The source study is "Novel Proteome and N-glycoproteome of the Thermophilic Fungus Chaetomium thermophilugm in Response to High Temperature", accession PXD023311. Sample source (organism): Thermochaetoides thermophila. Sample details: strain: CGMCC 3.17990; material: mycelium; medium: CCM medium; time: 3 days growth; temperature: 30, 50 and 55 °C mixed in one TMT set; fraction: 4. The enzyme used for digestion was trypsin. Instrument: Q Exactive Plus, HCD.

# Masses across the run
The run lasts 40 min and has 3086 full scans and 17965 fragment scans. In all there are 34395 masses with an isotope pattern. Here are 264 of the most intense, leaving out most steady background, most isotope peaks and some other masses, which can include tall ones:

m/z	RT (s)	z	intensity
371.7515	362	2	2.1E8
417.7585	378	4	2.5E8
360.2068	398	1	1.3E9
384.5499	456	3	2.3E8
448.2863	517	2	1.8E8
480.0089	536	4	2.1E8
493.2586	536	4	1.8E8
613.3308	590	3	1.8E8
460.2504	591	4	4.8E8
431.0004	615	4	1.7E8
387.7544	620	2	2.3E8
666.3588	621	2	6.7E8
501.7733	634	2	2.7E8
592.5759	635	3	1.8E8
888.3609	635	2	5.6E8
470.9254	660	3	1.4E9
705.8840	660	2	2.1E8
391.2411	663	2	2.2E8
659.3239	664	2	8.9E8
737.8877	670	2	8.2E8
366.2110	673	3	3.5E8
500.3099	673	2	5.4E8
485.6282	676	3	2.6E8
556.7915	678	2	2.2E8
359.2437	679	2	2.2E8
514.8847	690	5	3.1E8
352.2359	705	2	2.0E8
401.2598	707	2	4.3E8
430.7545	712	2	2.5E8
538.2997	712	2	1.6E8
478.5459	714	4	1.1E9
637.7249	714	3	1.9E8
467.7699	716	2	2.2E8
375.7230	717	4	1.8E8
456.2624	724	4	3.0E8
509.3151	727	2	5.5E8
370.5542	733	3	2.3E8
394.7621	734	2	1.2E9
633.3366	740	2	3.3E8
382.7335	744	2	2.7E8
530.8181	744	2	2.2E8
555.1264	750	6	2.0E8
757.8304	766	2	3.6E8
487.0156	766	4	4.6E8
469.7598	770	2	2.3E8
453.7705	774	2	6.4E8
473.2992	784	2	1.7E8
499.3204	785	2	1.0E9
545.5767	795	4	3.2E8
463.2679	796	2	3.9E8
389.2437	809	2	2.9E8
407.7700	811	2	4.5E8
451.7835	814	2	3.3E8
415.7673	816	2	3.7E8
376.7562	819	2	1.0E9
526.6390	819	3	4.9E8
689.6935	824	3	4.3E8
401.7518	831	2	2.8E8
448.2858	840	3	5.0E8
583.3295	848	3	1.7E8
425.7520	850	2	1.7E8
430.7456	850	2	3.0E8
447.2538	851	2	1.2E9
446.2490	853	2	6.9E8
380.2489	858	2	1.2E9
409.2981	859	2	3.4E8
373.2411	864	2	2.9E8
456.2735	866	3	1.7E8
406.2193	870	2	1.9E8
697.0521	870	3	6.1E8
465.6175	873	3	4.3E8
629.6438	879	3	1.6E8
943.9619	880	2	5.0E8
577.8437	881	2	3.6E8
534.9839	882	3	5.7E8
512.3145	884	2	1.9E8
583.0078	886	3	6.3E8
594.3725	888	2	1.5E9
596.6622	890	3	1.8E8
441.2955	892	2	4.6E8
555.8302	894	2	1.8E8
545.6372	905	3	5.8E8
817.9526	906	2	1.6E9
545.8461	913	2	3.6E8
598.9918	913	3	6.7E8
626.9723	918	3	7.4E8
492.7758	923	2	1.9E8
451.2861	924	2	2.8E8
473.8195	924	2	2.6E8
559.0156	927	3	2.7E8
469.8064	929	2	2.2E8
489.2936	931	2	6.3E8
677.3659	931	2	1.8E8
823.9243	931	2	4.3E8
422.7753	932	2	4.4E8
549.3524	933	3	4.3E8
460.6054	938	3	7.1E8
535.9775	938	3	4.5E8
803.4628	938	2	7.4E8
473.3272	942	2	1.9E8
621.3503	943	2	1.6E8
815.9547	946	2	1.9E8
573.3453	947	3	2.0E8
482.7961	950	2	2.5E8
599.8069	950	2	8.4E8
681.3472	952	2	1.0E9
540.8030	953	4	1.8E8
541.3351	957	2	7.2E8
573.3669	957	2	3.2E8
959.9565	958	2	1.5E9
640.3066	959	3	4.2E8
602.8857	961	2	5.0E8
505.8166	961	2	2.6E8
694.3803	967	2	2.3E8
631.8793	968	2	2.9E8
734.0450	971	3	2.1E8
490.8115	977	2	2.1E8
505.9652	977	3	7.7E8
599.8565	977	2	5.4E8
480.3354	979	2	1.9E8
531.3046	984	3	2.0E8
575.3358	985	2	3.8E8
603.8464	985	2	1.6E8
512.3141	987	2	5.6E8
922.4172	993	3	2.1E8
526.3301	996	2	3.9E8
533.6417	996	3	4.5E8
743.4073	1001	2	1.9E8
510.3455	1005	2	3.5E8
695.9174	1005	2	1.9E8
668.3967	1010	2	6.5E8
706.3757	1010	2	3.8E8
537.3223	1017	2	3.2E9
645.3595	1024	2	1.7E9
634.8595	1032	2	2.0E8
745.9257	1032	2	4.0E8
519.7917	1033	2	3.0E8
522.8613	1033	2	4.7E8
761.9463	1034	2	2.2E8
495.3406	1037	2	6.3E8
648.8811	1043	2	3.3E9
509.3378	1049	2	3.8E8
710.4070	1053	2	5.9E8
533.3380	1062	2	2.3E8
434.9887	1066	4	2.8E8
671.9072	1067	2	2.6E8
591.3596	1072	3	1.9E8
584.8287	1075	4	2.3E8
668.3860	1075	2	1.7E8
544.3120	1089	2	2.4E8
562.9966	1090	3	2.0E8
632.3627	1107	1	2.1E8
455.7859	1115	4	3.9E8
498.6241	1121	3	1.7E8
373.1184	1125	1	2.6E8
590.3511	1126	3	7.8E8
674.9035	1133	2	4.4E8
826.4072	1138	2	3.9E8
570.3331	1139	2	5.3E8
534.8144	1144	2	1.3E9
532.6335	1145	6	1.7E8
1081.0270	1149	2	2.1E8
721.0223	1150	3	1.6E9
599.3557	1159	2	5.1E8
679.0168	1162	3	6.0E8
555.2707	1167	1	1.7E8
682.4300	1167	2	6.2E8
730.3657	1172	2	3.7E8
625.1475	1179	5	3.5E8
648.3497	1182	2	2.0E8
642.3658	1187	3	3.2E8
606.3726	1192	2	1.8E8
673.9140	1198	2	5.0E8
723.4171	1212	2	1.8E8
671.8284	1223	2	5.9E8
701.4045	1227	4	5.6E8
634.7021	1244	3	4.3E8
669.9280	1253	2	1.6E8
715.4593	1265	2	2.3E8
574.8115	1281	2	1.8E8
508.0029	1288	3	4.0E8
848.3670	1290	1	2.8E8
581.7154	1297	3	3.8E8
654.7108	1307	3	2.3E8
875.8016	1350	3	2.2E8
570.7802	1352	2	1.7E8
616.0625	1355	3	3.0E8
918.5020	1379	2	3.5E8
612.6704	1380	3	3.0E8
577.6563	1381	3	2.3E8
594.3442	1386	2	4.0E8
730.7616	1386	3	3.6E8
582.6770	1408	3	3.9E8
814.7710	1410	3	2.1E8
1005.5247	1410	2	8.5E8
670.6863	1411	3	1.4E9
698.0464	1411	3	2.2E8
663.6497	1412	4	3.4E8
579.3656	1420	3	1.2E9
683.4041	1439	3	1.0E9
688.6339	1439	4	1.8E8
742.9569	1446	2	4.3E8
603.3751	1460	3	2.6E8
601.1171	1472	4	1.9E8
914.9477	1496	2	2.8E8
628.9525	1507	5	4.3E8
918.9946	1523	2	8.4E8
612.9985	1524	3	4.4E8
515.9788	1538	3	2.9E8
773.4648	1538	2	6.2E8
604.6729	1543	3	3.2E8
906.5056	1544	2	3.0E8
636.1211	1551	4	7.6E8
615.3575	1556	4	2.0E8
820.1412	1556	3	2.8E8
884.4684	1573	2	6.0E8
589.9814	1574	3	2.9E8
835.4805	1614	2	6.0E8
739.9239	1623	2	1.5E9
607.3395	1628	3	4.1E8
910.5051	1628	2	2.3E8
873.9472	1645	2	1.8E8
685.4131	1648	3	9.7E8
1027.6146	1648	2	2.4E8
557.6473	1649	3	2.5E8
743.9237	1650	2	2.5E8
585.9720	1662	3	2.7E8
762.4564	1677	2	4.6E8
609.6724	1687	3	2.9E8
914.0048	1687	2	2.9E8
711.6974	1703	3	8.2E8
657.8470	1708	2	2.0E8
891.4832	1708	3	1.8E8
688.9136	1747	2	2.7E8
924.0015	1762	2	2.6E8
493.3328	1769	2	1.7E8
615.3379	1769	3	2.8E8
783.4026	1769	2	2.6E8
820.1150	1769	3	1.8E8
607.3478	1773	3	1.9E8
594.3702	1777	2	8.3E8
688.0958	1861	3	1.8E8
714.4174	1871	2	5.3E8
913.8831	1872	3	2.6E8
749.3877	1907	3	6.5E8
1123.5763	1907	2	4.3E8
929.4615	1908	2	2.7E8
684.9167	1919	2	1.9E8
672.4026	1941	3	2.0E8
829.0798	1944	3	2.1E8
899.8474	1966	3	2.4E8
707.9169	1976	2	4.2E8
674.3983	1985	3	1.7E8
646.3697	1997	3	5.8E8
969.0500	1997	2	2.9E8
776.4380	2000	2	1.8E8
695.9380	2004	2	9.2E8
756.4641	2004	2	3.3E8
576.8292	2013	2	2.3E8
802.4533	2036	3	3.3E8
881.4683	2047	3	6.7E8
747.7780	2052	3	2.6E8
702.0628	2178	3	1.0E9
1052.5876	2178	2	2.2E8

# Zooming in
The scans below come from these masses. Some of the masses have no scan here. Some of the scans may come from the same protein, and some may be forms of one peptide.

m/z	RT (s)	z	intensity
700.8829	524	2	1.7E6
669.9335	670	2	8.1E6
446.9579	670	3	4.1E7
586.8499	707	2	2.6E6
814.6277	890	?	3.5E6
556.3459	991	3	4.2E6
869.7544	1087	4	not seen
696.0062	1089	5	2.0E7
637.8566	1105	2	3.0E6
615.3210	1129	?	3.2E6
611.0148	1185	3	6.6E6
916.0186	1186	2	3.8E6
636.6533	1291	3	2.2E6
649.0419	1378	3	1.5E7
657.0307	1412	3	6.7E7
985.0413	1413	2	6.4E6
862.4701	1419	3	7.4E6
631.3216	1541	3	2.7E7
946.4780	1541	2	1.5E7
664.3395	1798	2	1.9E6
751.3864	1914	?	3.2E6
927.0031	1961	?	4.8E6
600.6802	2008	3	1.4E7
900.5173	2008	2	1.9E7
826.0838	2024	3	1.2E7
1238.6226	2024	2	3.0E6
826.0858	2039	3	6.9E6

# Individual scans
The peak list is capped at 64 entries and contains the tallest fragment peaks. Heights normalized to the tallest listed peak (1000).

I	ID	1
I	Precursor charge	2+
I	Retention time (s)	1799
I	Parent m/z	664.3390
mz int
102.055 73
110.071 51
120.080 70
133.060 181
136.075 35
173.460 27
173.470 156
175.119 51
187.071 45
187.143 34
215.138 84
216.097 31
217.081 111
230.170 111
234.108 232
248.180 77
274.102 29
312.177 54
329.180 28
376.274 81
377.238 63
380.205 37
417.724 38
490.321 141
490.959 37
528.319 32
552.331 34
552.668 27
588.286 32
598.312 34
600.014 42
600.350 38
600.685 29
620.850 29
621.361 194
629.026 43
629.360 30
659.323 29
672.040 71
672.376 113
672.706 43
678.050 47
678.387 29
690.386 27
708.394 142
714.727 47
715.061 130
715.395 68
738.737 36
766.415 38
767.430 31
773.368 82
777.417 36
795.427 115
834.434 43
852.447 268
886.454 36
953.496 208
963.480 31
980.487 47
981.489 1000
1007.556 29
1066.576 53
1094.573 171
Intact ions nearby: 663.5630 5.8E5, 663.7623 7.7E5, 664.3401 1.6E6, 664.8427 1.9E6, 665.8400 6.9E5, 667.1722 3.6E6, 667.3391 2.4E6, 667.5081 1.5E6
Peptide: (+229.16)-FLMSSGELTN
Certainty: 0.99
Source protein: Rab GDP dissociation inhibitor (CTHT_0029670, G0S8F2, Chaetomium thermophilum)
Labelled peaks:
| m/z | ion |
|---|---|
| 981.489 | b7 |
| 852.447 | b6 |
| 234.108 | y2 |
| 953.496 | a7 |
| 621.361 | b3 |
| 133.060 | y1 |
| 1094.573 | b8 |
| 708.394 | b4 |
| 490.321 | b2 |
| 795.427 | b5 |
| 217.081 | y2-NH3 |
| 230.170 | whole tag |
| 215.138 | int. LT |
| 102.055 | immonium E |
| 120.080 | immonium F |
| 377.238 | b1 |
| 1066.576 | a8 |
| 187.071 | int. GE |
| 834.434 | b6-H2O |
| 777.417 | b5-H2O |
| 187.143 | int. LT-CO |
| 767.430 | a5 |
| 216.097 | y2-H2O |
| 963.480 | b7-H2O |
| 274.102 | int. SGE |
| 329.180 | y3-H2O |
| 690.386 | b4-H2O |

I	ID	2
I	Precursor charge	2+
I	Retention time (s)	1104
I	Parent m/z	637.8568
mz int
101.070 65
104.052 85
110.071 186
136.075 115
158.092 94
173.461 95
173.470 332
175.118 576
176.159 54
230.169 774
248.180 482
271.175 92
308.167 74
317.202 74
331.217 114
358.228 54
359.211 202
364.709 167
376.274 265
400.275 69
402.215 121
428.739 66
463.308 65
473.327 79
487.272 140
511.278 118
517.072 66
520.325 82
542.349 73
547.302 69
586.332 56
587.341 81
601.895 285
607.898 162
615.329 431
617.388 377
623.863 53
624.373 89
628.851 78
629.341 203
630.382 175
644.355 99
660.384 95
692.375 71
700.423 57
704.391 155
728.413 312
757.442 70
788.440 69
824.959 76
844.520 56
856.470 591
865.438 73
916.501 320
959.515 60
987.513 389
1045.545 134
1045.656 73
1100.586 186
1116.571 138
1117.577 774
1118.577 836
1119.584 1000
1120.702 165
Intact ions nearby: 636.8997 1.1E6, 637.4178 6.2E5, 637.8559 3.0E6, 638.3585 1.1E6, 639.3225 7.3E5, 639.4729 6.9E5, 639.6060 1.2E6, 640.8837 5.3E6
Peptide: (+229.16)-EQQLQMLR
Certainty: 0.99
Source protein: t-SNARE affecting a late Golgi compartment protein 1 (CTHT_0027930, G0S7F2, Chaetomium thermophilum)
Labelled peaks:
| m/z | ion |
|---|---|
| 230.169 | whole tag |
| 856.470 | b5 |
| 175.118 | y1 |
| 615.329 | b3 |
| 987.513 | b6 |
| 916.501 | y7 |
| 728.413 | b4 |
| 629.341 | precursor-NH3^2 |
| 359.211 | b1 |
| 1100.586 | b7 |
| 487.272 | b2 |
| 402.215 | y3-NH3 |
| 331.217 | a1 |
| 660.384 | y5 |
| 158.092 | y1-NH3 |
| 271.175 | y2-NH3 |
| 104.052 | immonium M |
| 628.851 | precursor-H2O^2 |
| 788.440 | y6 |
| 547.302 | y4 |
| 101.070 | immonium Q |
| 959.515 | a6 |

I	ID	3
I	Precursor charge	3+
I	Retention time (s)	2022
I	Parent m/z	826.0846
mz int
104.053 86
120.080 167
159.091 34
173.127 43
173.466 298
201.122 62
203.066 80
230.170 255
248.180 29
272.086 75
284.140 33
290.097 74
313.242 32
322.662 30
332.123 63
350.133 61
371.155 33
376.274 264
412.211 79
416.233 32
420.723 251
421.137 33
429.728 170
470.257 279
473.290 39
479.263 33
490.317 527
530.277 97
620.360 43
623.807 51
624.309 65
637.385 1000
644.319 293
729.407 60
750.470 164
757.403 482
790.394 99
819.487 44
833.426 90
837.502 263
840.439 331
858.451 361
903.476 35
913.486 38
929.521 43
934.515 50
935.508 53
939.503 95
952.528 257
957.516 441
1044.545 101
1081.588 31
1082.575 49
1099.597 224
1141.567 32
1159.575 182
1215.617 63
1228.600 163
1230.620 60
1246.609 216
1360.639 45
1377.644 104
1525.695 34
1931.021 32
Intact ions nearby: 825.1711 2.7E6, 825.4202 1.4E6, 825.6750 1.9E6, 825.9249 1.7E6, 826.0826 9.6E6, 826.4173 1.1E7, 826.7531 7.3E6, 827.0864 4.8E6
Peptide: (+229.16)-AN(+0.98)NNITVSDSMFDSLFNK(+229.16)
Certainty: 0.90
Source protein: Histone H1 (CTHT_0017090, G0S2F9, Chaetomium thermophilum)
Labelled peaks:
| m/z | ion |
|---|---|
| 637.385 | y3 |
| 490.317 | y2 |
| 757.403 | b5 |
| 957.516 | b7 |
| 858.451 | b6 |
| 840.439 | b6-H2O |
| 644.319 | b4 |
| 376.274 | y1 |
| 837.502 | y5 |
| 952.528 | y6 |
| 230.170 | whole tag |
| 1099.597 | y7 |
| 1246.609 | b10 |
| 1159.575 | b9 |
| 120.080 | immonium F |
| 750.470 | y4 |
| 1228.600 | b10-H2O |
| 1377.644 | b11 |
| 1044.545 | b8 |
| 530.277 | b3 |
| 939.503 | b7-H2O |
| 104.053 | immonium M |
| 203.066 | int. SD |
| 272.086 | int. SDS-H2O |
| 290.097 | int. SDS |
| 332.123 | int. FDS-H2O |
| 201.122 | int. TV |
| 350.133 | int. FDS |
| 729.407 | a5 |
| 935.508 | y6-NH3 |
| 934.515 | y6-H2O |
| 1082.575 | y7-NH3 |
| 819.487 | y5-H2O |
| 929.521 | a7 |
| 620.360 | y3-NH3 |
| 173.127 | int. TV-CO |
| 473.290 | y2-NH3 |
| 421.137 | int. SDSM |
| 416.233 | b2 |
| 1141.567 | b9-H2O |
| 1081.588 | y7-H2O |

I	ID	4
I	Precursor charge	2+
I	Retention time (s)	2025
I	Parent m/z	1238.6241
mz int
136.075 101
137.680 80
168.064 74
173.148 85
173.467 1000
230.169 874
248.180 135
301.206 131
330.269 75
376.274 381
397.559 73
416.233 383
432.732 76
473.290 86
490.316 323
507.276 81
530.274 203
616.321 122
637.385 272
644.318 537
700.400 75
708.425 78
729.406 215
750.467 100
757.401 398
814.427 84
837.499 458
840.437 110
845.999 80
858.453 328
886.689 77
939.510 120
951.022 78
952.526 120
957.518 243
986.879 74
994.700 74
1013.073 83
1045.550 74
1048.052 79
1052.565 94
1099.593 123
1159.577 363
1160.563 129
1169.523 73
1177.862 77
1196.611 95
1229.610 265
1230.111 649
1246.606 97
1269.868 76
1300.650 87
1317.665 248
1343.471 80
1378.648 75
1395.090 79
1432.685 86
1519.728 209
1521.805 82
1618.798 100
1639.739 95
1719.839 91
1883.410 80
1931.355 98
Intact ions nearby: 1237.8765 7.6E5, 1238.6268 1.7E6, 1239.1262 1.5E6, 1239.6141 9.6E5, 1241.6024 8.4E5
The same neutral mass as scan 3, at another charge and at about the same time. The peaks in common include scan 3's b10, y1, y2, y3, y4, y5, y6 and y7.
Peptide: (+229.16)-AN(+0.98)NNITVSDSMFDSLFNK(+229.16)
Certainty: 0.98
Source protein: Histone H1 (CTHT_0017090, G0S2F9, Chaetomium thermophilum)
Labelled peaks:
| m/z | ion |
|---|---|
| 230.169 | whole tag |
| 1230.111 | precursor-NH3^2 |
| 644.318 | b4 |
| 837.499 | y5 |
| 757.401 | b5 |
| 416.233 | b2 |
| 376.274 | y1 |
| 1159.577 | b9 |
| 858.453 | b6 |
| 490.316 | y2 |
| 637.385 | y3 |
| 1229.610 | precursor-H2O^2 |
| 1317.665 | y9 |
| 957.518 | b7 |
| 729.406 | a5 |
| 1519.728 | y11 |
| 530.274 | b3 |
| 301.206 | b1 |
| 1099.593 | y7 |
| 616.321 | a4 |
| 952.526 | y6 |
| 939.510 | b7-H2O |
| 840.437 | b6-H2O |
| 750.467 | y4 |
| 1618.798 | y12 |
| 1246.606 | b10 |
| 1639.739 | b13 |
| 1719.839 | y13 |
| 1300.650 | y9-NH3 |
| 473.290 | y2-NH3 |
| 1432.685 | y10 |

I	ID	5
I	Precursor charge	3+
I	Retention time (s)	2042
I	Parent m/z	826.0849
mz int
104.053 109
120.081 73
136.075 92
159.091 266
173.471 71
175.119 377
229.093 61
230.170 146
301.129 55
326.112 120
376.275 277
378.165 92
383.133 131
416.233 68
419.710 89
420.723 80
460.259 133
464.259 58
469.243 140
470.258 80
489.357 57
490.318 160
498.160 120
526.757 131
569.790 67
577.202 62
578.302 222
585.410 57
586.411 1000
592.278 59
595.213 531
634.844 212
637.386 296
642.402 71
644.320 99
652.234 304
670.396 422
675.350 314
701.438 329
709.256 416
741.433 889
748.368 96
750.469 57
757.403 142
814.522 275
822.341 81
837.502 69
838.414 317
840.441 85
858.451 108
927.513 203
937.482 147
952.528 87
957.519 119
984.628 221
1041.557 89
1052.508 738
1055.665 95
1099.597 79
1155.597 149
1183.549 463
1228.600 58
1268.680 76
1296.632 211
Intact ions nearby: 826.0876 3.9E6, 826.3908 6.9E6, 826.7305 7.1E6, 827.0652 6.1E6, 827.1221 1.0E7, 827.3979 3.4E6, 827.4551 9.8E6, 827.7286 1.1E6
Same neutral mass as scan 4, in a different charge state and at about the same time. Shared peaks include scan 4's b7, y1, y2, y3, y4, y5, y6 and y7.
Peptide: (+229.16)-AN(+0.98)NNITVSDSMFDSLFNK(+229.16)
Certainty: 0.85
Could also be: (+229.16)-ANNN(+0.98)ITVSDSMFDSLFNK(+229.16) (0.05)
Positional isomers that this scan does not fully resolve.
Source protein: Histone H1 (CTHT_0017090, G0S2F9, Chaetomium thermophilum)
Labelled peaks for the leading candidate:
| m/z | ion |
|---|---|
| 637.386 | y3 |
| 376.275 | y1 |
| 490.318 | y2 |
| 230.170 | whole tag |
| 757.403 | b5 |
| 957.519 | b7 |
| 104.053 | immonium M |
| 858.451 | b6 |
| 644.320 | b4 |
| 952.528 | y6 |
| 840.441 | b6-H2O |
| 1099.597 | y7 |
| 120.081 | immonium F |
| 837.502 | y5 |
| 416.233 | b2 |
| 1228.600 | b10-H2O |
| 750.469 | y4 |

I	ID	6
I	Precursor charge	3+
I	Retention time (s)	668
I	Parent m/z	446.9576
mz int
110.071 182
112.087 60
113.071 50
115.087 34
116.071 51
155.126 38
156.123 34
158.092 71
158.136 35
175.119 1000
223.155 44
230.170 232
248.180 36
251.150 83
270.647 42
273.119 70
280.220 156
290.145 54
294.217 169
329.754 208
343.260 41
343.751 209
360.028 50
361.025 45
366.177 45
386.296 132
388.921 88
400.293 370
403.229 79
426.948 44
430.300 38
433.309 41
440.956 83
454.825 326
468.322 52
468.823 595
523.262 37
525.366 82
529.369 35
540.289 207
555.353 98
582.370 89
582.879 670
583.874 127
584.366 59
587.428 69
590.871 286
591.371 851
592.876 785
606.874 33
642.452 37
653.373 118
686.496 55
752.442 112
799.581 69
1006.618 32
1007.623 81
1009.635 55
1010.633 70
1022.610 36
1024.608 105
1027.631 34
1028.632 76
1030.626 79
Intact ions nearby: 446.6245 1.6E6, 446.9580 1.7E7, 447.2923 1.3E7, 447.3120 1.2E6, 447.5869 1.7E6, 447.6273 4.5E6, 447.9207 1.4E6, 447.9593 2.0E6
Peptide: (+229.16)-K(+229.16)VLHIDR
Certainty: 0.99
Source protein: Rab GDP dissociation inhibitor (CTHT_0029670, G0S8F2, Chaetomium thermophilum)
Labelled peaks:
| m/z | ion |
|---|---|
| 175.119 | y1 |
| 582.879 | b6^2 |
| 468.823 | b4^2 |
| 400.293 | b3^2 |
| 230.170 | whole tag |
| 343.751 | b2^2 |
| 540.289 | y4 |
| 110.071 | immonium H |
| 294.217 | b1^2 |
| 653.373 | y5 |
| 752.442 | y6 |
| 440.956 | precursor-H2O^3 |
| 251.150 | int. LH |
| 525.366 | b5^2 |
| 403.229 | y3 |
| 158.092 | y1-NH3 |
| 273.119 | y2-NH3 |
| 799.581 | b3 |
| 587.428 | b1 |
| 112.087 | immonium R-NH3 |
| 686.496 | b2 |
| 290.145 | y2 |
| 366.177 | int. HID |
| 223.155 | int. LH-CO |
| 270.647 | y4^2 |
| 523.262 | y4-NH3 |

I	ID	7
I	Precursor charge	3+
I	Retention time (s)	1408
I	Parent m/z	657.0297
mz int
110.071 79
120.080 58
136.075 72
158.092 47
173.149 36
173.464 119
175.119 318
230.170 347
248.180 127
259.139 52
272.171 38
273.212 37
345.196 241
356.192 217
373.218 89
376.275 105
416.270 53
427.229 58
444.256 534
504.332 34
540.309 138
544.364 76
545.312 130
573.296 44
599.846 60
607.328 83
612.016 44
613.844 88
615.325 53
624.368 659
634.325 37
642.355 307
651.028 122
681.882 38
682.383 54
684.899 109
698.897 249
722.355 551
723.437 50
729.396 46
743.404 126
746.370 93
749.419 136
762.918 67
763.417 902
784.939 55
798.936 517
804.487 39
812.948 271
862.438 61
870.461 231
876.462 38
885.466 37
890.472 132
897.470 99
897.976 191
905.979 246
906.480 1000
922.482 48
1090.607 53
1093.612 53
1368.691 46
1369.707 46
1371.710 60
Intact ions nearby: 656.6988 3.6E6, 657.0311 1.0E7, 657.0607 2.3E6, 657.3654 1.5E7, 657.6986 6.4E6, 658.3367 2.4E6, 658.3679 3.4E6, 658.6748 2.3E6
Peptide: (+229.16)-DVYDK(+229.16)FGLEAPTR
Certainty: 0.99
Source protein: Rab GDP dissociation inhibitor (CTHT_0029670, G0S8F2, Chaetomium thermophilum)
Labelled peaks:
| m/z | ion |
|---|---|
| 763.417 | b9^2 |
| 624.368 | y9^2 |
| 722.355 | b4 |
| 444.256 | y4 |
| 798.936 | b10^2 |
| 230.170 | whole tag |
| 175.119 | y1 |
| 642.355 | b7^2 |
| 812.948 | y12^2 |
| 698.897 | b8^2 |
| 345.196 | b1 |
| 356.192 | y3-NH3 |
| 540.309 | b5^2 |
| 890.472 | y8 |
| 743.404 | y7 |
| 651.028 | precursor-H2O^3 |
| 373.218 | y3 |
| 613.844 | b6^2 |
| 607.328 | b3 |
| 136.075 | immonium Y |
| 120.080 | immonium F |
| 427.229 | y4-NH3 |
| 682.383 | y10^2 13C |
| 416.270 | a2 |
| 259.139 | y2-NH3 |
| 158.092 | y1-NH3 |
| 573.296 | y5 |
| 681.882 | y10^2 |

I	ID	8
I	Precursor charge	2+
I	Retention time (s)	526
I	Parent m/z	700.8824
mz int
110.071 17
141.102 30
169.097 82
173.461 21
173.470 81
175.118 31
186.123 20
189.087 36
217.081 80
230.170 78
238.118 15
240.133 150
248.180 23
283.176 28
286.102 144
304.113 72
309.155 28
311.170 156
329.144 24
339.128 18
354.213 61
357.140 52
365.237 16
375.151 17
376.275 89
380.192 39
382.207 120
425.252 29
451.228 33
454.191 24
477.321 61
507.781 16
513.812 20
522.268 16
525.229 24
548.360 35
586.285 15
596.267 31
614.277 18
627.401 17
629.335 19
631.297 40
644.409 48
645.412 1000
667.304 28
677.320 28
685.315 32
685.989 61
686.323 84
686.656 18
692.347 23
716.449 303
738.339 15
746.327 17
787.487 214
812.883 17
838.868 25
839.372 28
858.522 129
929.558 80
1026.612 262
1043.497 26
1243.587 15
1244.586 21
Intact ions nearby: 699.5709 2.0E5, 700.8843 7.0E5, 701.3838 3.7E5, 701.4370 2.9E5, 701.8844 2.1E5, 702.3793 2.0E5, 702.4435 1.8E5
Peptide: SESAPAAAAPATK(+229.16)
Certainty: 0.99
Source protein: Histone H1 (CTHT_0017090, G0S2F9, Chaetomium thermophilum)
Labelled peaks:
| m/z | ion |
|---|---|
| 645.412 | y4 |
| 716.449 | y5 |
| 1026.612 | y9 |
| 787.487 | y6 |
| 311.170 | int. APAA |
| 240.133 | int. APA |
| 286.102 | b3-H2O |
| 858.522 | y7 |
| 382.207 | int. PAAAA |
| 376.275 | y1 |
| 169.097 | int. AP |
| 929.558 | y8 |
| 217.081 | b2 |
| 230.170 | whole tag |
| 304.113 | b3 |
| 477.321 | y2 |
| 357.140 | b4-H2O |
| 189.087 | a2 |
| 548.360 | y3 |
| 685.315 | b8 |
| 596.267 | b7-H2O |
| 141.102 | int. AP-CO |
| 667.304 | b8-H2O |
| 454.191 | b5-H2O |
| 525.229 | b6-H2O |
| 513.812 | y9^2 |
| 614.277 | b7 |
| 627.401 | y4-H2O |
| 375.151 | b4 |
| 586.285 | a7 |
| 738.339 | b9-H2O |

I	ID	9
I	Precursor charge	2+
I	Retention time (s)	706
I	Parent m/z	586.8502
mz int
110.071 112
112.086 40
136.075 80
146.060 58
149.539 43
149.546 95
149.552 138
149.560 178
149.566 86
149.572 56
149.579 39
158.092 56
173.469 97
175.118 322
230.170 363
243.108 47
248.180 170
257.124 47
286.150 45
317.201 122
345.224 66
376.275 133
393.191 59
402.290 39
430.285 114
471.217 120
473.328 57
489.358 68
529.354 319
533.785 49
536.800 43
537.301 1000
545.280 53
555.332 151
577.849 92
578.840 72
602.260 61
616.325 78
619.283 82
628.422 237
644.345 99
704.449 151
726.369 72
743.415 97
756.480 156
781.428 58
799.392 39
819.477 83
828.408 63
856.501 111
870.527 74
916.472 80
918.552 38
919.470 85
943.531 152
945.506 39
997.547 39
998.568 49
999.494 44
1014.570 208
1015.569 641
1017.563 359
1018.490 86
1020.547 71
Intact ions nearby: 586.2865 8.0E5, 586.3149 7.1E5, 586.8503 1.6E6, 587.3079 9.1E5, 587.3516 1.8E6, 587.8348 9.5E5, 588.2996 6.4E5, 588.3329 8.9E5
Peptide: (+229.16)-SLVVQNQR
Certainty: 0.99
Source protein: Calcofluor white hypersensitive protein (CTHT_0020100, G0S388, Chaetomium thermophilum)
Labelled peaks:
| m/z | ion |
|---|---|
| 230.170 | whole tag |
| 175.118 | y1 |
| 529.354 | b3 |
| 628.422 | b4 |
| 756.480 | b5 |
| 317.201 | b1 |
| 430.285 | b2 |
| 856.501 | y7 |
| 644.345 | y5 |
| 743.415 | y6 |
| 577.849 | precursor-H2O^2 |
| 870.527 | b6 |
| 158.092 | y1-NH3 |
| 545.280 | y4 |
| 286.150 | y2-NH3 |
| 112.086 | immonium R-NH3 |
| 402.290 | a2 |

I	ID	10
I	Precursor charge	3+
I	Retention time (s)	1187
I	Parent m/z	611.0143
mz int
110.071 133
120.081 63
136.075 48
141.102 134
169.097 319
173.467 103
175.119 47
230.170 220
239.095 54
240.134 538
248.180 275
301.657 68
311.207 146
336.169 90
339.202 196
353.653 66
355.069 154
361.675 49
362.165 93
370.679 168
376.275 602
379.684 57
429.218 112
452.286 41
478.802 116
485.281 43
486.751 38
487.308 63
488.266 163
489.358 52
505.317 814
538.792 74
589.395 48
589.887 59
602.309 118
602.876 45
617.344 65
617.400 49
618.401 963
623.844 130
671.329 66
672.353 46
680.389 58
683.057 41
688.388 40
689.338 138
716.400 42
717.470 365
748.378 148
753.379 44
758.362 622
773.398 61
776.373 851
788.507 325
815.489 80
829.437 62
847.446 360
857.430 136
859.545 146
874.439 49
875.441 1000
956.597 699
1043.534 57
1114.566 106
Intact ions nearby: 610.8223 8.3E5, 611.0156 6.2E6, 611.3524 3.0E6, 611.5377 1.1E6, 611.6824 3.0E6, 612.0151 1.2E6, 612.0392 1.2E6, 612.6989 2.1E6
Peptide: (+229.16)-GSNNSSVPAAVLEK(+229.16)
Certainty: 0.99
Source protein: Calcofluor white hypersensitive protein (CTHT_0020100, G0S388, Chaetomium thermophilum)
Labelled peaks:
| m/z | ion |
|---|---|
| 875.441 | b7 |
| 618.401 | y3 |
| 776.373 | b6 |
| 505.317 | y2 |
| 956.597 | y7 |
| 758.362 | b6-H2O |
| 376.275 | y1 |
| 240.134 | int. PAA |
| 717.470 | y4 |
| 847.446 | a7 |
| 788.507 | y5 |
| 169.097 | int. PA |
| 230.170 | whole tag |
| 339.202 | int. VPAA |
| 488.266 | b3 |
| 748.378 | a6 |
| 859.545 | y6 |
| 689.338 | b5 |
| 857.430 | b7-H2O |
| 141.102 | int. PA-CO |
| 602.309 | b4 |
| 478.802 | y7^2 |
| 1114.566 | b10 |
| 671.329 | b5-H2O |
| 487.308 | y2-H2O |
| 1043.534 | b9 |
| 452.286 | int. PAAVL |

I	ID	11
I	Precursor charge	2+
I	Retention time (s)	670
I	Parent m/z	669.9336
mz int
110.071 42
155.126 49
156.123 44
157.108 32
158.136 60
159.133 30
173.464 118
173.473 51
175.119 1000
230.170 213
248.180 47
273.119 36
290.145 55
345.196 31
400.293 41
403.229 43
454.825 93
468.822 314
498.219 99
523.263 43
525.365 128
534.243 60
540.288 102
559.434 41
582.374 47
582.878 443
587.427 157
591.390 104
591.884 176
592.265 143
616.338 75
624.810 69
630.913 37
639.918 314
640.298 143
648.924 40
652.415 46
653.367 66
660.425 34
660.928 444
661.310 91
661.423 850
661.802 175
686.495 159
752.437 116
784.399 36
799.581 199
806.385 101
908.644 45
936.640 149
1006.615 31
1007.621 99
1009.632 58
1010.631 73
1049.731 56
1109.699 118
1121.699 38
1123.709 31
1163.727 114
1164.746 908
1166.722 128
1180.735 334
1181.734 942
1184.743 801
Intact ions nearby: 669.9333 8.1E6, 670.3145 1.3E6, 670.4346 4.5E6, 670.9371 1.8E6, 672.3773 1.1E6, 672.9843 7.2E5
The same neutral mass as scan 6, in a different charge state and at about the same time. The peaks in common include that scan's b5^2, b6^2, y1, y2, y3, y4, y5 and y6.
Peptide: (+229.16)-K(+229.16)VLHIDR
Certainty: 0.99
Source protein: Rab GDP dissociation inhibitor (CTHT_0029670, G0S8F2, Chaetomium thermophilum)
Labelled peaks:
| m/z | ion |
|---|---|
| 175.119 | y1 |
| 1164.746 | b6 |
| 661.423 | precursor-NH3^2 |
| 660.928 | precursor-H2O^2 |
| 582.878 | b6^2 |
| 468.822 | b4^2 |
| 230.170 | whole tag |
| 799.581 | b3 |
| 686.495 | b2 |
| 587.427 | b1 |
| 936.640 | b4 |
| 525.365 | b5^2 |
| 752.437 | y6 |
| 540.288 | y4 |
| 653.367 | y5 |
| 290.145 | y2 |
| 908.644 | a4 |
| 523.263 | y4-NH3 |
| 403.229 | y3 |
| 110.071 | immonium H |
| 559.434 | a1 |
| 273.119 | y2-NH3 |
| 157.108 | y1-H2O |

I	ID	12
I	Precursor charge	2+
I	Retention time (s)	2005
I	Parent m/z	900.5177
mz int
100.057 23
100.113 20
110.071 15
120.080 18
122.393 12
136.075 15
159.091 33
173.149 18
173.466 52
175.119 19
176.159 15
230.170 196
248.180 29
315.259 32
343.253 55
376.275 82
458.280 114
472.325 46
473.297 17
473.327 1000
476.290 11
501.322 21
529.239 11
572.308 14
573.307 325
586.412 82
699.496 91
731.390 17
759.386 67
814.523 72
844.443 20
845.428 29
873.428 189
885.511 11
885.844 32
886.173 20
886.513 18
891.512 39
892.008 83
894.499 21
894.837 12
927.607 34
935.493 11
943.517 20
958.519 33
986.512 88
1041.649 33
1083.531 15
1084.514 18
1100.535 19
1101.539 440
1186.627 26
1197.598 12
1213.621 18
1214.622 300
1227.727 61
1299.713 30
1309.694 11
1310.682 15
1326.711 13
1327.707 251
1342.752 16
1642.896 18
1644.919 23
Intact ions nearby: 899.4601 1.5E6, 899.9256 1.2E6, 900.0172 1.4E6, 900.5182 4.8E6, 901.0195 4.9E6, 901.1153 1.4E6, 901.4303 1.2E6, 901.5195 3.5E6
Peptide: (+229.16)-LN(+0.98)DWNIDLIPK(+229.16)
Certainty: 0.99
Source protein: Rab GDP dissociation inhibitor (CTHT_0029670, G0S8F2, Chaetomium thermophilum)
Labelled peaks:
| m/z | ion |
|---|---|
| 473.327 | y2 |
| 1101.539 | b7 |
| 573.307 | b3 |
| 1214.622 | b8 |
| 1327.707 | b9 |
| 230.170 | whole tag |
| 873.428 | b5 |
| 458.280 | b2 |
| 699.496 | y4 |
| 986.512 | b6 |
| 892.008 | precursor-NH3^2 |
| 376.275 | y1 |
| 586.412 | y3 |
| 814.523 | y5 |
| 759.386 | b4 |
| 1227.727 | y8 |
| 343.253 | b1 |
| 891.512 | precursor-H2O^2 |
| 927.607 | y6 |
| 958.519 | a6 |
| 1041.649 | y7 |
| 159.091 | immonium W |
| 315.259 | a1 |
| 1299.713 | a9 |
| 845.428 | a5 |
| 1186.627 | a8 |
| 1084.514 | b7-NH3 |
| 731.390 | a4 |
| 1342.752 | y9 |
| 1083.531 | b7-H2O |
| 1310.682 | b9-NH3 |
| 1197.598 | b8-NH3 |
| 1309.694 | b9-H2O |
| 529.239 | int. DWNI |

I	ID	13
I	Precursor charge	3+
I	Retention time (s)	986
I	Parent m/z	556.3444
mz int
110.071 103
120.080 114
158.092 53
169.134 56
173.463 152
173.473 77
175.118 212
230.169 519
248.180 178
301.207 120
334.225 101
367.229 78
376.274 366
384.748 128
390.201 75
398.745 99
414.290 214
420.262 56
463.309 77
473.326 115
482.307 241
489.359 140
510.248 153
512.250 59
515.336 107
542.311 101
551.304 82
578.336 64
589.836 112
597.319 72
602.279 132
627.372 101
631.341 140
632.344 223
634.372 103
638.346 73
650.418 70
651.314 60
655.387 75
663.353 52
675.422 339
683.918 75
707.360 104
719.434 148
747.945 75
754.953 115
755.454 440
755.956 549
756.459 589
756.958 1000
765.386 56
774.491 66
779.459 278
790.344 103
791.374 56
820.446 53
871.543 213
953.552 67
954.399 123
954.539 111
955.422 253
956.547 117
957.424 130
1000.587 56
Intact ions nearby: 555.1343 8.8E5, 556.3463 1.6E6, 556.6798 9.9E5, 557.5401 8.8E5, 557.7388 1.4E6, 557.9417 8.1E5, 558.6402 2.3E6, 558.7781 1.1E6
Peptide: (+229.16)-AIPREPVGEIK(+229.16)
Certainty: 0.99
Source protein: NADH-ubiquinone oxidoreductase 30.4 kDa subunit-like protein (CTHT_0043400, G0S8U1, Chaetomium thermophilum)
Labelled peaks:
| m/z | ion |
|---|---|
| 230.169 | whole tag |
| 376.274 | y1 |
| 675.422 | y4 |
| 779.459 | b5-NH3 |
| 414.290 | b2 |
| 871.543 | y6 |
| 489.359 | y2 |
| 301.207 | b1 |
| 589.836 | b9^2 |
| 627.372 | y9^2 |
| 334.225 | b4^2 |
| 398.745 | b5^2 |
| 683.918 | y10^2 |
| 650.418 | b4-NH3 |
| 774.491 | y5 |
| 1000.587 | y7 |

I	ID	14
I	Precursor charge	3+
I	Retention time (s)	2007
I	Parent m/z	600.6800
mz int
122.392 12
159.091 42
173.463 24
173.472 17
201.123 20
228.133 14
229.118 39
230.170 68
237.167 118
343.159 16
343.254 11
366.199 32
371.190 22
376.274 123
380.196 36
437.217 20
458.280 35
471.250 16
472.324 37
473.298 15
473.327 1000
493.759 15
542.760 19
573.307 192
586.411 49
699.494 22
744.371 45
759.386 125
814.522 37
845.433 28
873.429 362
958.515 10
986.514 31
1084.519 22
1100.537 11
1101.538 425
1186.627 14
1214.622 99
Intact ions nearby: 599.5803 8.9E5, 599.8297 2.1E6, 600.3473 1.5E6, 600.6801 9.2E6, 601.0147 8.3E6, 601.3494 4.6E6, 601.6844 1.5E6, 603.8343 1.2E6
The same neutral mass as scan 12, at another charge and at about the same time. Shared peaks include that scan's b6, b7, b8, y1, y2, y3, y4 and y5.
Peptide: (+229.16)-LN(+0.98)DWNIDLIPK(+229.16)
Certainty: 0.99
Source protein: Rab GDP dissociation inhibitor (CTHT_0029670, G0S8F2, Chaetomium thermophilum)
Labelled peaks:
| m/z | ion |
|---|---|
| 473.327 | y2 |
| 1101.538 | b7 |
| 873.429 | b5 |
| 573.307 | b3 |
| 759.386 | b4 |
| 376.274 | y1 |
| 237.167 | y2^2 |
| 1214.622 | b8 |
| 230.170 | whole tag |
| 586.411 | y3 |
| 159.091 | immonium W |
| 229.118 | int. ID |
| 814.522 | y5 |
| 458.280 | b2 |
| 986.514 | b6 |
| 845.433 | a5 |
| 699.494 | y4 |
| 1084.519 | b7-NH3 |
| 201.123 | int. ID-CO |
| 343.159 | int. NID |
| 1186.627 | a8 |
| 228.133 | int. NI |
| 343.254 | b1 |
| 958.515 | a6 |

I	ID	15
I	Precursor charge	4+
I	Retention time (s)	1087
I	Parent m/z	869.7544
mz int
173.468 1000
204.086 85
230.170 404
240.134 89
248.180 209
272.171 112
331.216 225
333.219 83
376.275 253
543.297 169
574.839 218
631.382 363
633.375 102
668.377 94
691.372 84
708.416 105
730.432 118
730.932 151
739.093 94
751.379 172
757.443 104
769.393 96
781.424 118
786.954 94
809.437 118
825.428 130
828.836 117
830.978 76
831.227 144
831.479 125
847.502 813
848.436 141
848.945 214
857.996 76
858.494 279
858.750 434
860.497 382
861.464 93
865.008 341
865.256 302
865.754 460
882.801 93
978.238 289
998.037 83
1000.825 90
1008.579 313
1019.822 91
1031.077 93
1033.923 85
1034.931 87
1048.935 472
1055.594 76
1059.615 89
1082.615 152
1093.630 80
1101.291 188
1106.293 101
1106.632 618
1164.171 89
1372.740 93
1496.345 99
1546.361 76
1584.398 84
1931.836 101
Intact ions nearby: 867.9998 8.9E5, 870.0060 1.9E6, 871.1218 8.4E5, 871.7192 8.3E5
Peptide: (+229.16)-TPDTFK(+229.16)LPTPK(+229.16)PEEQSEEK(+229.16)K(+229.16) picked at isotope +1
Certainty: 0.90
Source protein: NADH-ubiquinone oxidoreductase 30.4 kDa subunit-like protein (CTHT_0043400, G0S8U1, Chaetomium thermophilum)
Labelled peaks:
| m/z | ion |
|---|---|
| 1048.935 | y19^3 |
| 230.170 | whole tag |
| 631.382 | b7^2 |
| 865.008 | precursor-H2O^4 |
| 1008.579 | y11^2 |
| 865.256 | precursor-NH3^4 |
| 978.238 | y17^3 |
| 376.275 | y1 |
| 331.216 | b1 |
| 574.839 | b6^2 |
| 543.297 | b3 |
| 730.932 | b9^2 13C |
| 730.432 | b9^2 |
| 781.424 | y9^2 |
| 786.954 | y19^4 |
| 668.377 | y7^2 |
| 1164.171 | y14^2 |
| 1033.923 | b19^3 |

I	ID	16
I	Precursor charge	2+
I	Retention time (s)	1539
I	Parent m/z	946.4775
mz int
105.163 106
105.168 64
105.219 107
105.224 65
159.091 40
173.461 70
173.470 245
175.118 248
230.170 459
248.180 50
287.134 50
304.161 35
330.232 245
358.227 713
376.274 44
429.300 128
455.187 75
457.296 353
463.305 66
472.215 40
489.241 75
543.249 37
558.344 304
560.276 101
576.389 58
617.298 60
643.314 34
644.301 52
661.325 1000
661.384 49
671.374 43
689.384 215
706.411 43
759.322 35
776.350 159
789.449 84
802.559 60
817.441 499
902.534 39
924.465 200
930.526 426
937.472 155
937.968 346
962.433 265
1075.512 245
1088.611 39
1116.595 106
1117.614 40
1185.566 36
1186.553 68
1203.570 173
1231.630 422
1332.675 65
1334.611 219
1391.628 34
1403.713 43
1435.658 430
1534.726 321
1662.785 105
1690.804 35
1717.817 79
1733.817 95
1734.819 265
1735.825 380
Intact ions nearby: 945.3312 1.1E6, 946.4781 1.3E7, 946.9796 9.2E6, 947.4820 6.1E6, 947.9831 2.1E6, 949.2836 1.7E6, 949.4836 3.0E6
Peptide: (+229.16)-QVTMQLWDTAGQER
Certainty: 0.99
Source protein: Rab small monomeric GTPase-like protein (CTHT_0065990, G0SGE1, Chaetomium thermophilum)
Labelled peaks:
| m/z | ion |
|---|---|
| 661.325 | y6 |
| 358.227 | b1 |
| 817.441 | b5 |
| 230.170 | whole tag |
| 1435.658 | y12 |
| 930.526 | b6 |
| 1231.630 | b8 |
| 457.296 | b2 |
| 937.968 | precursor-NH3^2 |
| 1534.726 | y13 |
| 558.344 | b3 |
| 962.433 | y8 |
| 175.118 | y1 |
| 330.232 | a1 |
| 1075.512 | y9 |
| 1334.611 | y11 |
| 689.384 | b4 |
| 1203.570 | y10 |
| 776.350 | y7 |
| 937.472 | precursor-H2O^2 |
| 429.300 | a2 |
| 1116.595 | b7 |
| 560.276 | y5 |
| 789.449 | a5 |
| 489.241 | y4 |
| 1186.553 | y10-NH3 |
| 1332.675 | b9 |
| 644.301 | y6-NH3 |
| 287.134 | y2-NH3 |
| 661.384 | a4 |
| 1403.713 | b10 |
| 671.374 | b4-H2O |
| 159.091 | immonium W |
| 472.215 | y4-NH3 |
| 1088.611 | a7 |
| 902.534 | a6 |
| 543.249 | y5-NH3 |
| 1185.566 | y10-H2O |
| 304.161 | y2 |
| 759.322 | y7-NH3 |
| 643.314 | y6-H2O |

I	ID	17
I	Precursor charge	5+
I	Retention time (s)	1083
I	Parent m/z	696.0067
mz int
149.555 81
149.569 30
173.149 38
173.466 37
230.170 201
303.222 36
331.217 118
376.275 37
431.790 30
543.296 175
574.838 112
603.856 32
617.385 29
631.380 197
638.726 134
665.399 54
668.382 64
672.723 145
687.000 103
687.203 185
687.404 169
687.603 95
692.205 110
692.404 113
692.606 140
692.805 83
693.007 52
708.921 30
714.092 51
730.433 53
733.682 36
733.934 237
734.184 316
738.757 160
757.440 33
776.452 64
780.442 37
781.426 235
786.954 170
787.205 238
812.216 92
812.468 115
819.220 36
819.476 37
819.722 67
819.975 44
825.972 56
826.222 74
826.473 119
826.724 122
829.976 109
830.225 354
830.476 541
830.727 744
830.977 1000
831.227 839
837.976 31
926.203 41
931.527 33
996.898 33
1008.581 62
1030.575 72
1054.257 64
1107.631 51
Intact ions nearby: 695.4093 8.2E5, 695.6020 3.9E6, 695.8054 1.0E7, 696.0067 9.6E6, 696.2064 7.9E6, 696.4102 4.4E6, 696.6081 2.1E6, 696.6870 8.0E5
Peptide: (+229.16)-TPDTFK(+229.16)LPTPK(+229.16)PEEQSEEK(+229.16)K(+229.16) picked at isotope +1
Certainty: 0.99
Source protein: NADH-ubiquinone oxidoreductase 30.4 kDa subunit-like protein (CTHT_0043400, G0S8U1, Chaetomium thermophilum)
Labelled peaks:
| m/z | ion |
|---|---|
| 781.426 | y9^2 |
| 230.170 | whole tag |
| 631.380 | b7^2 |
| 543.296 | b3 |
| 738.757 | y13^3 |
| 672.723 | y11^3 |
| 692.606 | precursor-NH3^5 13C |
| 638.726 | b11^3 |
| 331.217 | b1 |
| 692.404 | precursor-NH3^5 |
| 574.838 | b6^2 |
| 692.205 | precursor-H2O^5 |
| 692.805 | precursor-NH3^5 13C2 |
| 668.382 | y7^2 |
| 776.452 | y14^3 |
| 1008.581 | y11^2 |
| 730.433 | b9^2 |
| 693.007 | precursor-NH3^5 13C3 |
| 714.092 | b13^3 |
| 1107.631 | y13^2 |
| 376.275 | y1 |
| 303.222 | a1 |
| 603.856 | y6^2 |
| 431.790 | y3^2 |

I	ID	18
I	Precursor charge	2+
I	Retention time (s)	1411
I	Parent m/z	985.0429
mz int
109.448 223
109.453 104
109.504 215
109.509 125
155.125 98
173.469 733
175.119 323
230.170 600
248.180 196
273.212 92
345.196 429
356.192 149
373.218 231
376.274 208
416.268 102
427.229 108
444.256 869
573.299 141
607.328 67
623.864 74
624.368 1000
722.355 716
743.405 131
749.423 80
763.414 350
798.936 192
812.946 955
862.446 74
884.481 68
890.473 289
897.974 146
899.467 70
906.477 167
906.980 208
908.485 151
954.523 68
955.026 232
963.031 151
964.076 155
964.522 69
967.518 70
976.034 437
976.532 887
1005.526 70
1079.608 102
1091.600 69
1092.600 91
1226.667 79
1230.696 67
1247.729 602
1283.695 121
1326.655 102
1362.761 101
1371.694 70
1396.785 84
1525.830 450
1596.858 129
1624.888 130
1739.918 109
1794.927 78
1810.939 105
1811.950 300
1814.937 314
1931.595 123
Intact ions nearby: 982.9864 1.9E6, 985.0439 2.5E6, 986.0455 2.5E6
Same neutral mass as scan 7, at another charge and at about the same time. The peaks in common include that scan's y1, y3, y4, y5, y7, y8, y9^2 and y12^2.
Peptide: (+229.16)-DVYDK(+229.16)FGLEAPTR
Certainty: 0.99
Source protein: Rab GDP dissociation inhibitor (CTHT_0029670, G0S8F2, Chaetomium thermophilum)
Labelled peaks:
| m/z | ion |
|---|---|
| 624.368 | y9^2 |
| 812.946 | y12^2 |
| 976.532 | precursor-NH3^2 |
| 444.256 | y4 |
| 722.355 | b4 |
| 1247.729 | y9 |
| 230.170 | whole tag |
| 1525.830 | b9 |
| 976.034 | precursor-H2O^2 |
| 345.196 | b1 |
| 763.414 | b9^2 |
| 175.119 | y1 |
| 890.473 | y8 |
| 373.218 | y3 |
| 798.936 | b10^2 |
| 356.192 | y3-NH3 |
| 573.299 | y5 |
| 743.405 | y7 |
| 1624.888 | y12 |
| 1596.858 | b10 |
| 1283.695 | b7 |
| 427.229 | y4-NH3 |
| 1079.608 | b5 |
| 416.268 | a2 |
| 1362.761 | y10 |
| 1396.785 | b8 |
| 1226.667 | b6 |
| 1230.696 | y9-NH3 |
| 607.328 | b3 |

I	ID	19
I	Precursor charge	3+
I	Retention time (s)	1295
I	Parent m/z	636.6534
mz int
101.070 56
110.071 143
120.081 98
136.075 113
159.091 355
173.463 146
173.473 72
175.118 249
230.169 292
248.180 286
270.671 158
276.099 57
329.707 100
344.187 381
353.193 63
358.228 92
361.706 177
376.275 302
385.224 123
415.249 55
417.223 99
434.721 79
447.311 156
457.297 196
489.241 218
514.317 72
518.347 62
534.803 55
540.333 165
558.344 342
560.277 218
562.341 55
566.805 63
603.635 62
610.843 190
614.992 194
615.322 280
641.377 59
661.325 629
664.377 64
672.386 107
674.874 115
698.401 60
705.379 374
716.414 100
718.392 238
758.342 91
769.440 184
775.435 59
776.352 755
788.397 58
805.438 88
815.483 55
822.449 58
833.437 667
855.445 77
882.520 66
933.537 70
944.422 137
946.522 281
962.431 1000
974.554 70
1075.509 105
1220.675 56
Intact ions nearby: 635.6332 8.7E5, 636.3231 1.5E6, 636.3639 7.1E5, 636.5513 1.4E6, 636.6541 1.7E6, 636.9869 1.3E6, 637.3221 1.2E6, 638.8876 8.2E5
Against scan 16, this peptide measures about 16.00 Da heavier. Shared peaks include that scan's b3, y1, y4, y5, y6, y7, y8 and y9. Moved by the same mass: scan 16's b4 to 705.379, b5 to 833.437, b6 to 946.522.
Peptide: (+229.16)-QVTM(+15.99)QLWDTAGQER
Certainty: 0.99
Source protein: Rab small monomeric GTPase-like protein (CTHT_0065990, G0SGE1, Chaetomium thermophilum)
Labelled peaks:
| m/z | ion |
|---|---|
| 962.431 | y8 |
| 776.352 | y7 |
| 833.437 | b5 |
| 661.325 | y6 |
| 705.379 | b4 |
| 159.091 | immonium W |
| 558.344 | b3 |
| 230.169 | whole tag |
| 946.522 | b6 |
| 615.322 | precursor-CH4SO^3 |
| 175.118 | y1 |
| 489.241 | y4 |
| 560.277 | y5 |
| 457.297 | b2 |
| 769.440 | b5-CH4SO |
| 540.333 | b3-H2O |
| 944.422 | y8-H2O |
| 1075.509 | y9 |
| 358.228 | b1 |
| 758.342 | y7-H2O |
| 805.438 | a5 |
| 882.520 | b6-CH4SO |
| 641.377 | b4-CH4SO |
| 276.099 | int. M(+15.99)Q |
| 101.070 | immonium Q |

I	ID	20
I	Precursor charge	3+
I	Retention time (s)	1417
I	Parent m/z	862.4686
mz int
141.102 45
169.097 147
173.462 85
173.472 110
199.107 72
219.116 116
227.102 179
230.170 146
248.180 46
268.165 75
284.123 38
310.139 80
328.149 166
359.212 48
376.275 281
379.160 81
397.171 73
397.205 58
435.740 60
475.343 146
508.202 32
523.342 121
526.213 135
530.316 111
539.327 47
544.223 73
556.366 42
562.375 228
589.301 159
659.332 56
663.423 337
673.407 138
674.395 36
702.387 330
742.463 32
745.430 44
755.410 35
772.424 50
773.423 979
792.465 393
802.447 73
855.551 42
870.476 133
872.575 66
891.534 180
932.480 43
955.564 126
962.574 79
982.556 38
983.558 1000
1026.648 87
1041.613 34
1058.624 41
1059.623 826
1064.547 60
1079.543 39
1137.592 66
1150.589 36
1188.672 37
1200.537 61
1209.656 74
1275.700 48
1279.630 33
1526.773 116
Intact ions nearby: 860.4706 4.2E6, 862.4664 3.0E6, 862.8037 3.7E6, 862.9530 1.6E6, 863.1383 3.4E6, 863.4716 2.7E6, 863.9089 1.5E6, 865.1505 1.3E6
Peptide: (+229.16)-ETELAPLPETSEPAVETSVK(+229.16)
Certainty: 0.99
Source protein: BTB domain-containing protein (CTHT_0050450, G0SD17, Chaetomium thermophilum)
Labelled peaks:
| m/z | ion |
|---|---|
| 983.558 | b7 |
| 773.423 | b5 |
| 1059.623 | y8 |
| 792.465 | y5 |
| 663.423 | y4 |
| 702.387 | b4 |
| 376.275 | y1 |
| 562.375 | y3 |
| 891.534 | y6 |
| 227.102 | int. PE |
| 328.149 | int. PET |
| 589.301 | b3 |
| 169.097 | int. AP |
| 230.170 | whole tag |
| 475.343 | y2 |
| 870.476 | b6 |
| 955.564 | a7 |
| 1526.773 | b12 |
| 530.316 | y8^2 |
| 310.139 | int. PET-H2O |
| 962.574 | y7 |
| 268.165 | int. PAV |
| 1209.656 | b9 |
| 544.223 | int. PETSE |
| 199.107 | int. PE-CO |
| 397.205 | int. EPAV |
| 1275.700 | y10 |
| 359.212 | b1 |
| 141.102 | int. AP-CO |
| 745.430 | a5 |
| 1188.672 | y9 |
| 674.395 | a4 |
| 755.410 | b5-H2O |
| 1041.613 | y8-H2O |

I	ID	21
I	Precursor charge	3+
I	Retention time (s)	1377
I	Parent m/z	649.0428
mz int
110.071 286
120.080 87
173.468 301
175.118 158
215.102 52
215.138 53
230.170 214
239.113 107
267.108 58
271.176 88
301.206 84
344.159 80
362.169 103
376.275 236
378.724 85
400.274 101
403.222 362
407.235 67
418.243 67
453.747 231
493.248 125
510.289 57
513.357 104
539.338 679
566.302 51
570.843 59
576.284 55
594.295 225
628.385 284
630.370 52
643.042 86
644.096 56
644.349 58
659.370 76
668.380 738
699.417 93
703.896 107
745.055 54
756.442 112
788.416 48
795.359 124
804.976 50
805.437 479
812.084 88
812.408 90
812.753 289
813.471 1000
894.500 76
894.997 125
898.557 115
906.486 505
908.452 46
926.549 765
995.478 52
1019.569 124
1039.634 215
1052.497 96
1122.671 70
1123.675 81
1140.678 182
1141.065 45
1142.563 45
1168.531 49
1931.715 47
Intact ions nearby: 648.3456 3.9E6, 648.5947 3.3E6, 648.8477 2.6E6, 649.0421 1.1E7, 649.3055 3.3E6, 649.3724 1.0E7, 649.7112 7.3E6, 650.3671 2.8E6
Peptide: (+229.16)-AVIDAGGIITHEYK(+229.16)
Certainty: 0.99
Source protein: Endopeptidase inhibitor-like protein (CTHT_0005030, G0RY13, Chaetomium thermophilum)
Labelled peaks:
| m/z | ion |
|---|---|
| 813.471 | b7 |
| 926.549 | b8 |
| 668.380 | y3 |
| 539.338 | y2 |
| 906.486 | y5 |
| 805.437 | y4 |
| 403.222 | y4^2 |
| 110.071 | immonium H |
| 628.385 | b4 |
| 376.275 | y1 |
| 453.747 | y5^2 |
| 1039.634 | b9 |
| 230.170 | whole tag |
| 1140.678 | b10 |
| 1019.569 | y6 |
| 898.557 | a8 |
| 756.442 | b6 |
| 239.113 | int. TH |
| 703.896 | b12^2 |
| 513.357 | b3 |
| 400.274 | b2 |
| 699.417 | b5 |
| 643.042 | precursor-H2O^3 |
| 301.206 | b1 |
| 1123.675 | b10-H2O 13C |
| 659.370 | y10^2 |
| 1122.671 | b10-H2O |
| 267.108 | int. HE |
| 510.289 | y6^2 |
| 215.138 | int. IT |
| 630.370 | b11-H2O^2 |
| 788.416 | y4-NH3 |

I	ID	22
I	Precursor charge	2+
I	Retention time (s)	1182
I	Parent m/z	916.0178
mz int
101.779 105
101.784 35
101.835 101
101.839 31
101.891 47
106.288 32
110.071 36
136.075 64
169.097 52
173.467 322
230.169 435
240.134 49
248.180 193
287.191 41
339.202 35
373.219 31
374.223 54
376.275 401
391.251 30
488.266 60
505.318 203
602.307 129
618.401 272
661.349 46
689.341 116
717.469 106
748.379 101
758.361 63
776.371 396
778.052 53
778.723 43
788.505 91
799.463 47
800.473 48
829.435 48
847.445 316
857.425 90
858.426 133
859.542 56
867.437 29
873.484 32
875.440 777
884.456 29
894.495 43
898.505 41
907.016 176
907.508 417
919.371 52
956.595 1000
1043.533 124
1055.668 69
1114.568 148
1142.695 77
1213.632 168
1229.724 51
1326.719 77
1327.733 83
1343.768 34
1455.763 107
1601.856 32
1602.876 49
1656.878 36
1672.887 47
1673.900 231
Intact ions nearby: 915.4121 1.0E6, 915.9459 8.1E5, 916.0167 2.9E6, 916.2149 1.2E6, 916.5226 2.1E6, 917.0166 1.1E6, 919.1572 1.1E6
The same neutral mass as scan 10, in a different charge state and at about the same time. Recurring here: that scan's b10, y1, y2, y3, y4, y5, y6 and y7.
Peptide: (+229.16)-GSNNSSVPAAVLEK(+229.16)
Certainty: 0.99
Source protein: Calcofluor white hypersensitive protein (CTHT_0020100, G0S388, Chaetomium thermophilum)
Labelled peaks:
| m/z | ion |
|---|---|
| 956.595 | y7 |
| 875.440 | b7 |
| 230.169 | whole tag |
| 907.508 | precursor-NH3^2 |
| 376.275 | y1 |
| 776.371 | b6 |
| 847.445 | a7 |
| 618.401 | y3 |
| 505.318 | y2 |
| 907.016 | precursor-H2O^2 |
| 1213.632 | b11 |
| 1114.568 | b10 |
| 602.307 | b4 |
| 1043.533 | b9 |
| 689.341 | b5 |
| 1455.763 | b13 |
| 717.469 | y4 |
| 748.379 | a6 |
| 788.505 | y5 |
| 857.425 | b7-H2O |
| 1327.733 | b12 13C |
| 1326.719 | b12 |
| 1142.695 | y9 |
| 1055.668 | y8 |
| 758.361 | b6-H2O |
| 488.266 | b3 |
| 859.542 | y6 |
| 374.223 | b2 |
| 169.097 | int. PA |
| 1229.724 | y10 |
| 240.134 | int. PAA |
| 661.349 | a5 |
| 287.191 | b1 |
| 339.202 | int. VPAA |
| 1343.768 | y11 |

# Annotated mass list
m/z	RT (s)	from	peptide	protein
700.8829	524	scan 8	SESAPAAAAPATK(+229.16)	Histone H1 (G0S2F9)
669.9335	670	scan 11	(+229.16)-K(+229.16)VLHIDR	Rab GDP dissociation inhibitor (G0S8F2)
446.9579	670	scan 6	(+229.16)-K(+229.16)VLHIDR	Rab GDP dissociation inhibitor (G0S8F2)
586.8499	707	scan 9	(+229.16)-SLVVQNQR	Calcofluor white hypersensitive protein (G0S388)
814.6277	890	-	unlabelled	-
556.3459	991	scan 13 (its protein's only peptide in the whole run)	(+229.16)-AIPREPVGEIK(+229.16)	NADH-ubiquinone oxidoreductase 30.4 kDa subunit-like protein (G0S8U1) (rests on one peptide)
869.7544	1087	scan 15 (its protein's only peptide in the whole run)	(+229.16)-TPDTFK(+229.16)LPTPK(+229.16)PEEQSEEK(+229.16)K(+229.16) picked at isotope +1	NADH-ubiquinone oxidoreductase 30.4 kDa subunit-like protein (G0S8U1) (rests on one peptide)
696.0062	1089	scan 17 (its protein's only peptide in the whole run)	(+229.16)-TPDTFK(+229.16)LPTPK(+229.16)PEEQSEEK(+229.16)K(+229.16) picked at isotope +1	NADH-ubiquinone oxidoreductase 30.4 kDa subunit-like protein (G0S8U1) (rests on one peptide)
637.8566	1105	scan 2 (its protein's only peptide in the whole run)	(+229.16)-EQQLQMLR	t-SNARE affecting a late Golgi compartment protein 1 (G0S7F2) (rests on one peptide)
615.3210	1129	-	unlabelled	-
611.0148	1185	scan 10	(+229.16)-GSNNSSVPAAVLEK(+229.16)	Calcofluor white hypersensitive protein (G0S388)
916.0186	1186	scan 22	(+229.16)-GSNNSSVPAAVLEK(+229.16)	Calcofluor white hypersensitive protein (G0S388)
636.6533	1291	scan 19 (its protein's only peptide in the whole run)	(+229.16)-QVTM(+15.99)QLWDTAGQER	Rab small monomeric GTPase-like protein (G0SGE1) (rests on one peptide)
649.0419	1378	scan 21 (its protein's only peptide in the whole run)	(+229.16)-AVIDAGGIITHEYK(+229.16)	Endopeptidase inhibitor-like protein (G0RY13) (rests on one peptide)
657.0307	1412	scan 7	(+229.16)-DVYDK(+229.16)FGLEAPTR	Rab GDP dissociation inhibitor (G0S8F2)
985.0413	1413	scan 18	(+229.16)-DVYDK(+229.16)FGLEAPTR	Rab GDP dissociation inhibitor (G0S8F2)
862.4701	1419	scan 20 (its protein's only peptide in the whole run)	(+229.16)-ETELAPLPETSEPAVETSVK(+229.16)	BTB domain-containing protein (G0SD17) (rests on one peptide)
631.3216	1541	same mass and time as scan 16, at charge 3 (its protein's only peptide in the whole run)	(+229.16)-QVTMQLWDTAGQER	Rab small monomeric GTPase-like protein (G0SGE1) (rests on one peptide)
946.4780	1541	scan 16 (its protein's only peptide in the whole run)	(+229.16)-QVTMQLWDTAGQER	Rab small monomeric GTPase-like protein (G0SGE1) (rests on one peptide)
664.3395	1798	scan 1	(+229.16)-FLMSSGELTN	Rab GDP dissociation inhibitor (G0S8F2)
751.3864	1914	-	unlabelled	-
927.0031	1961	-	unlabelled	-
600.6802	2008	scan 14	(+229.16)-LN(+0.98)DWNIDLIPK(+229.16)	Rab GDP dissociation inhibitor (G0S8F2)
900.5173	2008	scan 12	(+229.16)-LN(+0.98)DWNIDLIPK(+229.16)	Rab GDP dissociation inhibitor (G0S8F2)
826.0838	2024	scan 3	(+229.16)-AN(+0.98)NNITVSDSMFDSLFNK(+229.16)	Histone H1 (G0S2F9)
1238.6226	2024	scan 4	(+229.16)-AN(+0.98)NNITVSDSMFDSLFNK(+229.16)	Histone H1 (G0S2F9)
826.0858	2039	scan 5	(+229.16)-AN(+0.98)NNITVSDSMFDSLFNK(+229.16) (site uncertain)	Histone H1 (G0S2F9)

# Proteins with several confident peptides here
- Scans 1, 6, 7, 11, 12, 14 and 18: 4 peptides of Rab GDP dissociation inhibitor (CTHT_0029670, G0S8F2, Chaetomium thermophilum). These scans cover residues 33-39, 75-95 and 180-192 of its 465 residues.
- Scans 3, 4, 5 and 8: 2 peptides of Histone H1 (CTHT_0017090, G0S2F9, Chaetomium thermophilum). These scans cover residues 12-24 and 76-93 of its 236 residues.
- Scans 9, 10 and 22: 2 peptides of Calcofluor white hypersensitive protein (CTHT_0020100, G0S388, Chaetomium thermophilum). These scans cover residues 240-253 and 325-332 of its 963 residues.
- Scans 13, 15 and 17: 2 peptides of NADH-ubiquinone oxidoreductase 30.4 kDa subunit-like protein (CTHT_0043400, G0S8U1, Chaetomium thermophilum). These scans cover residues 56-66 and 274-293 of its 293 residues.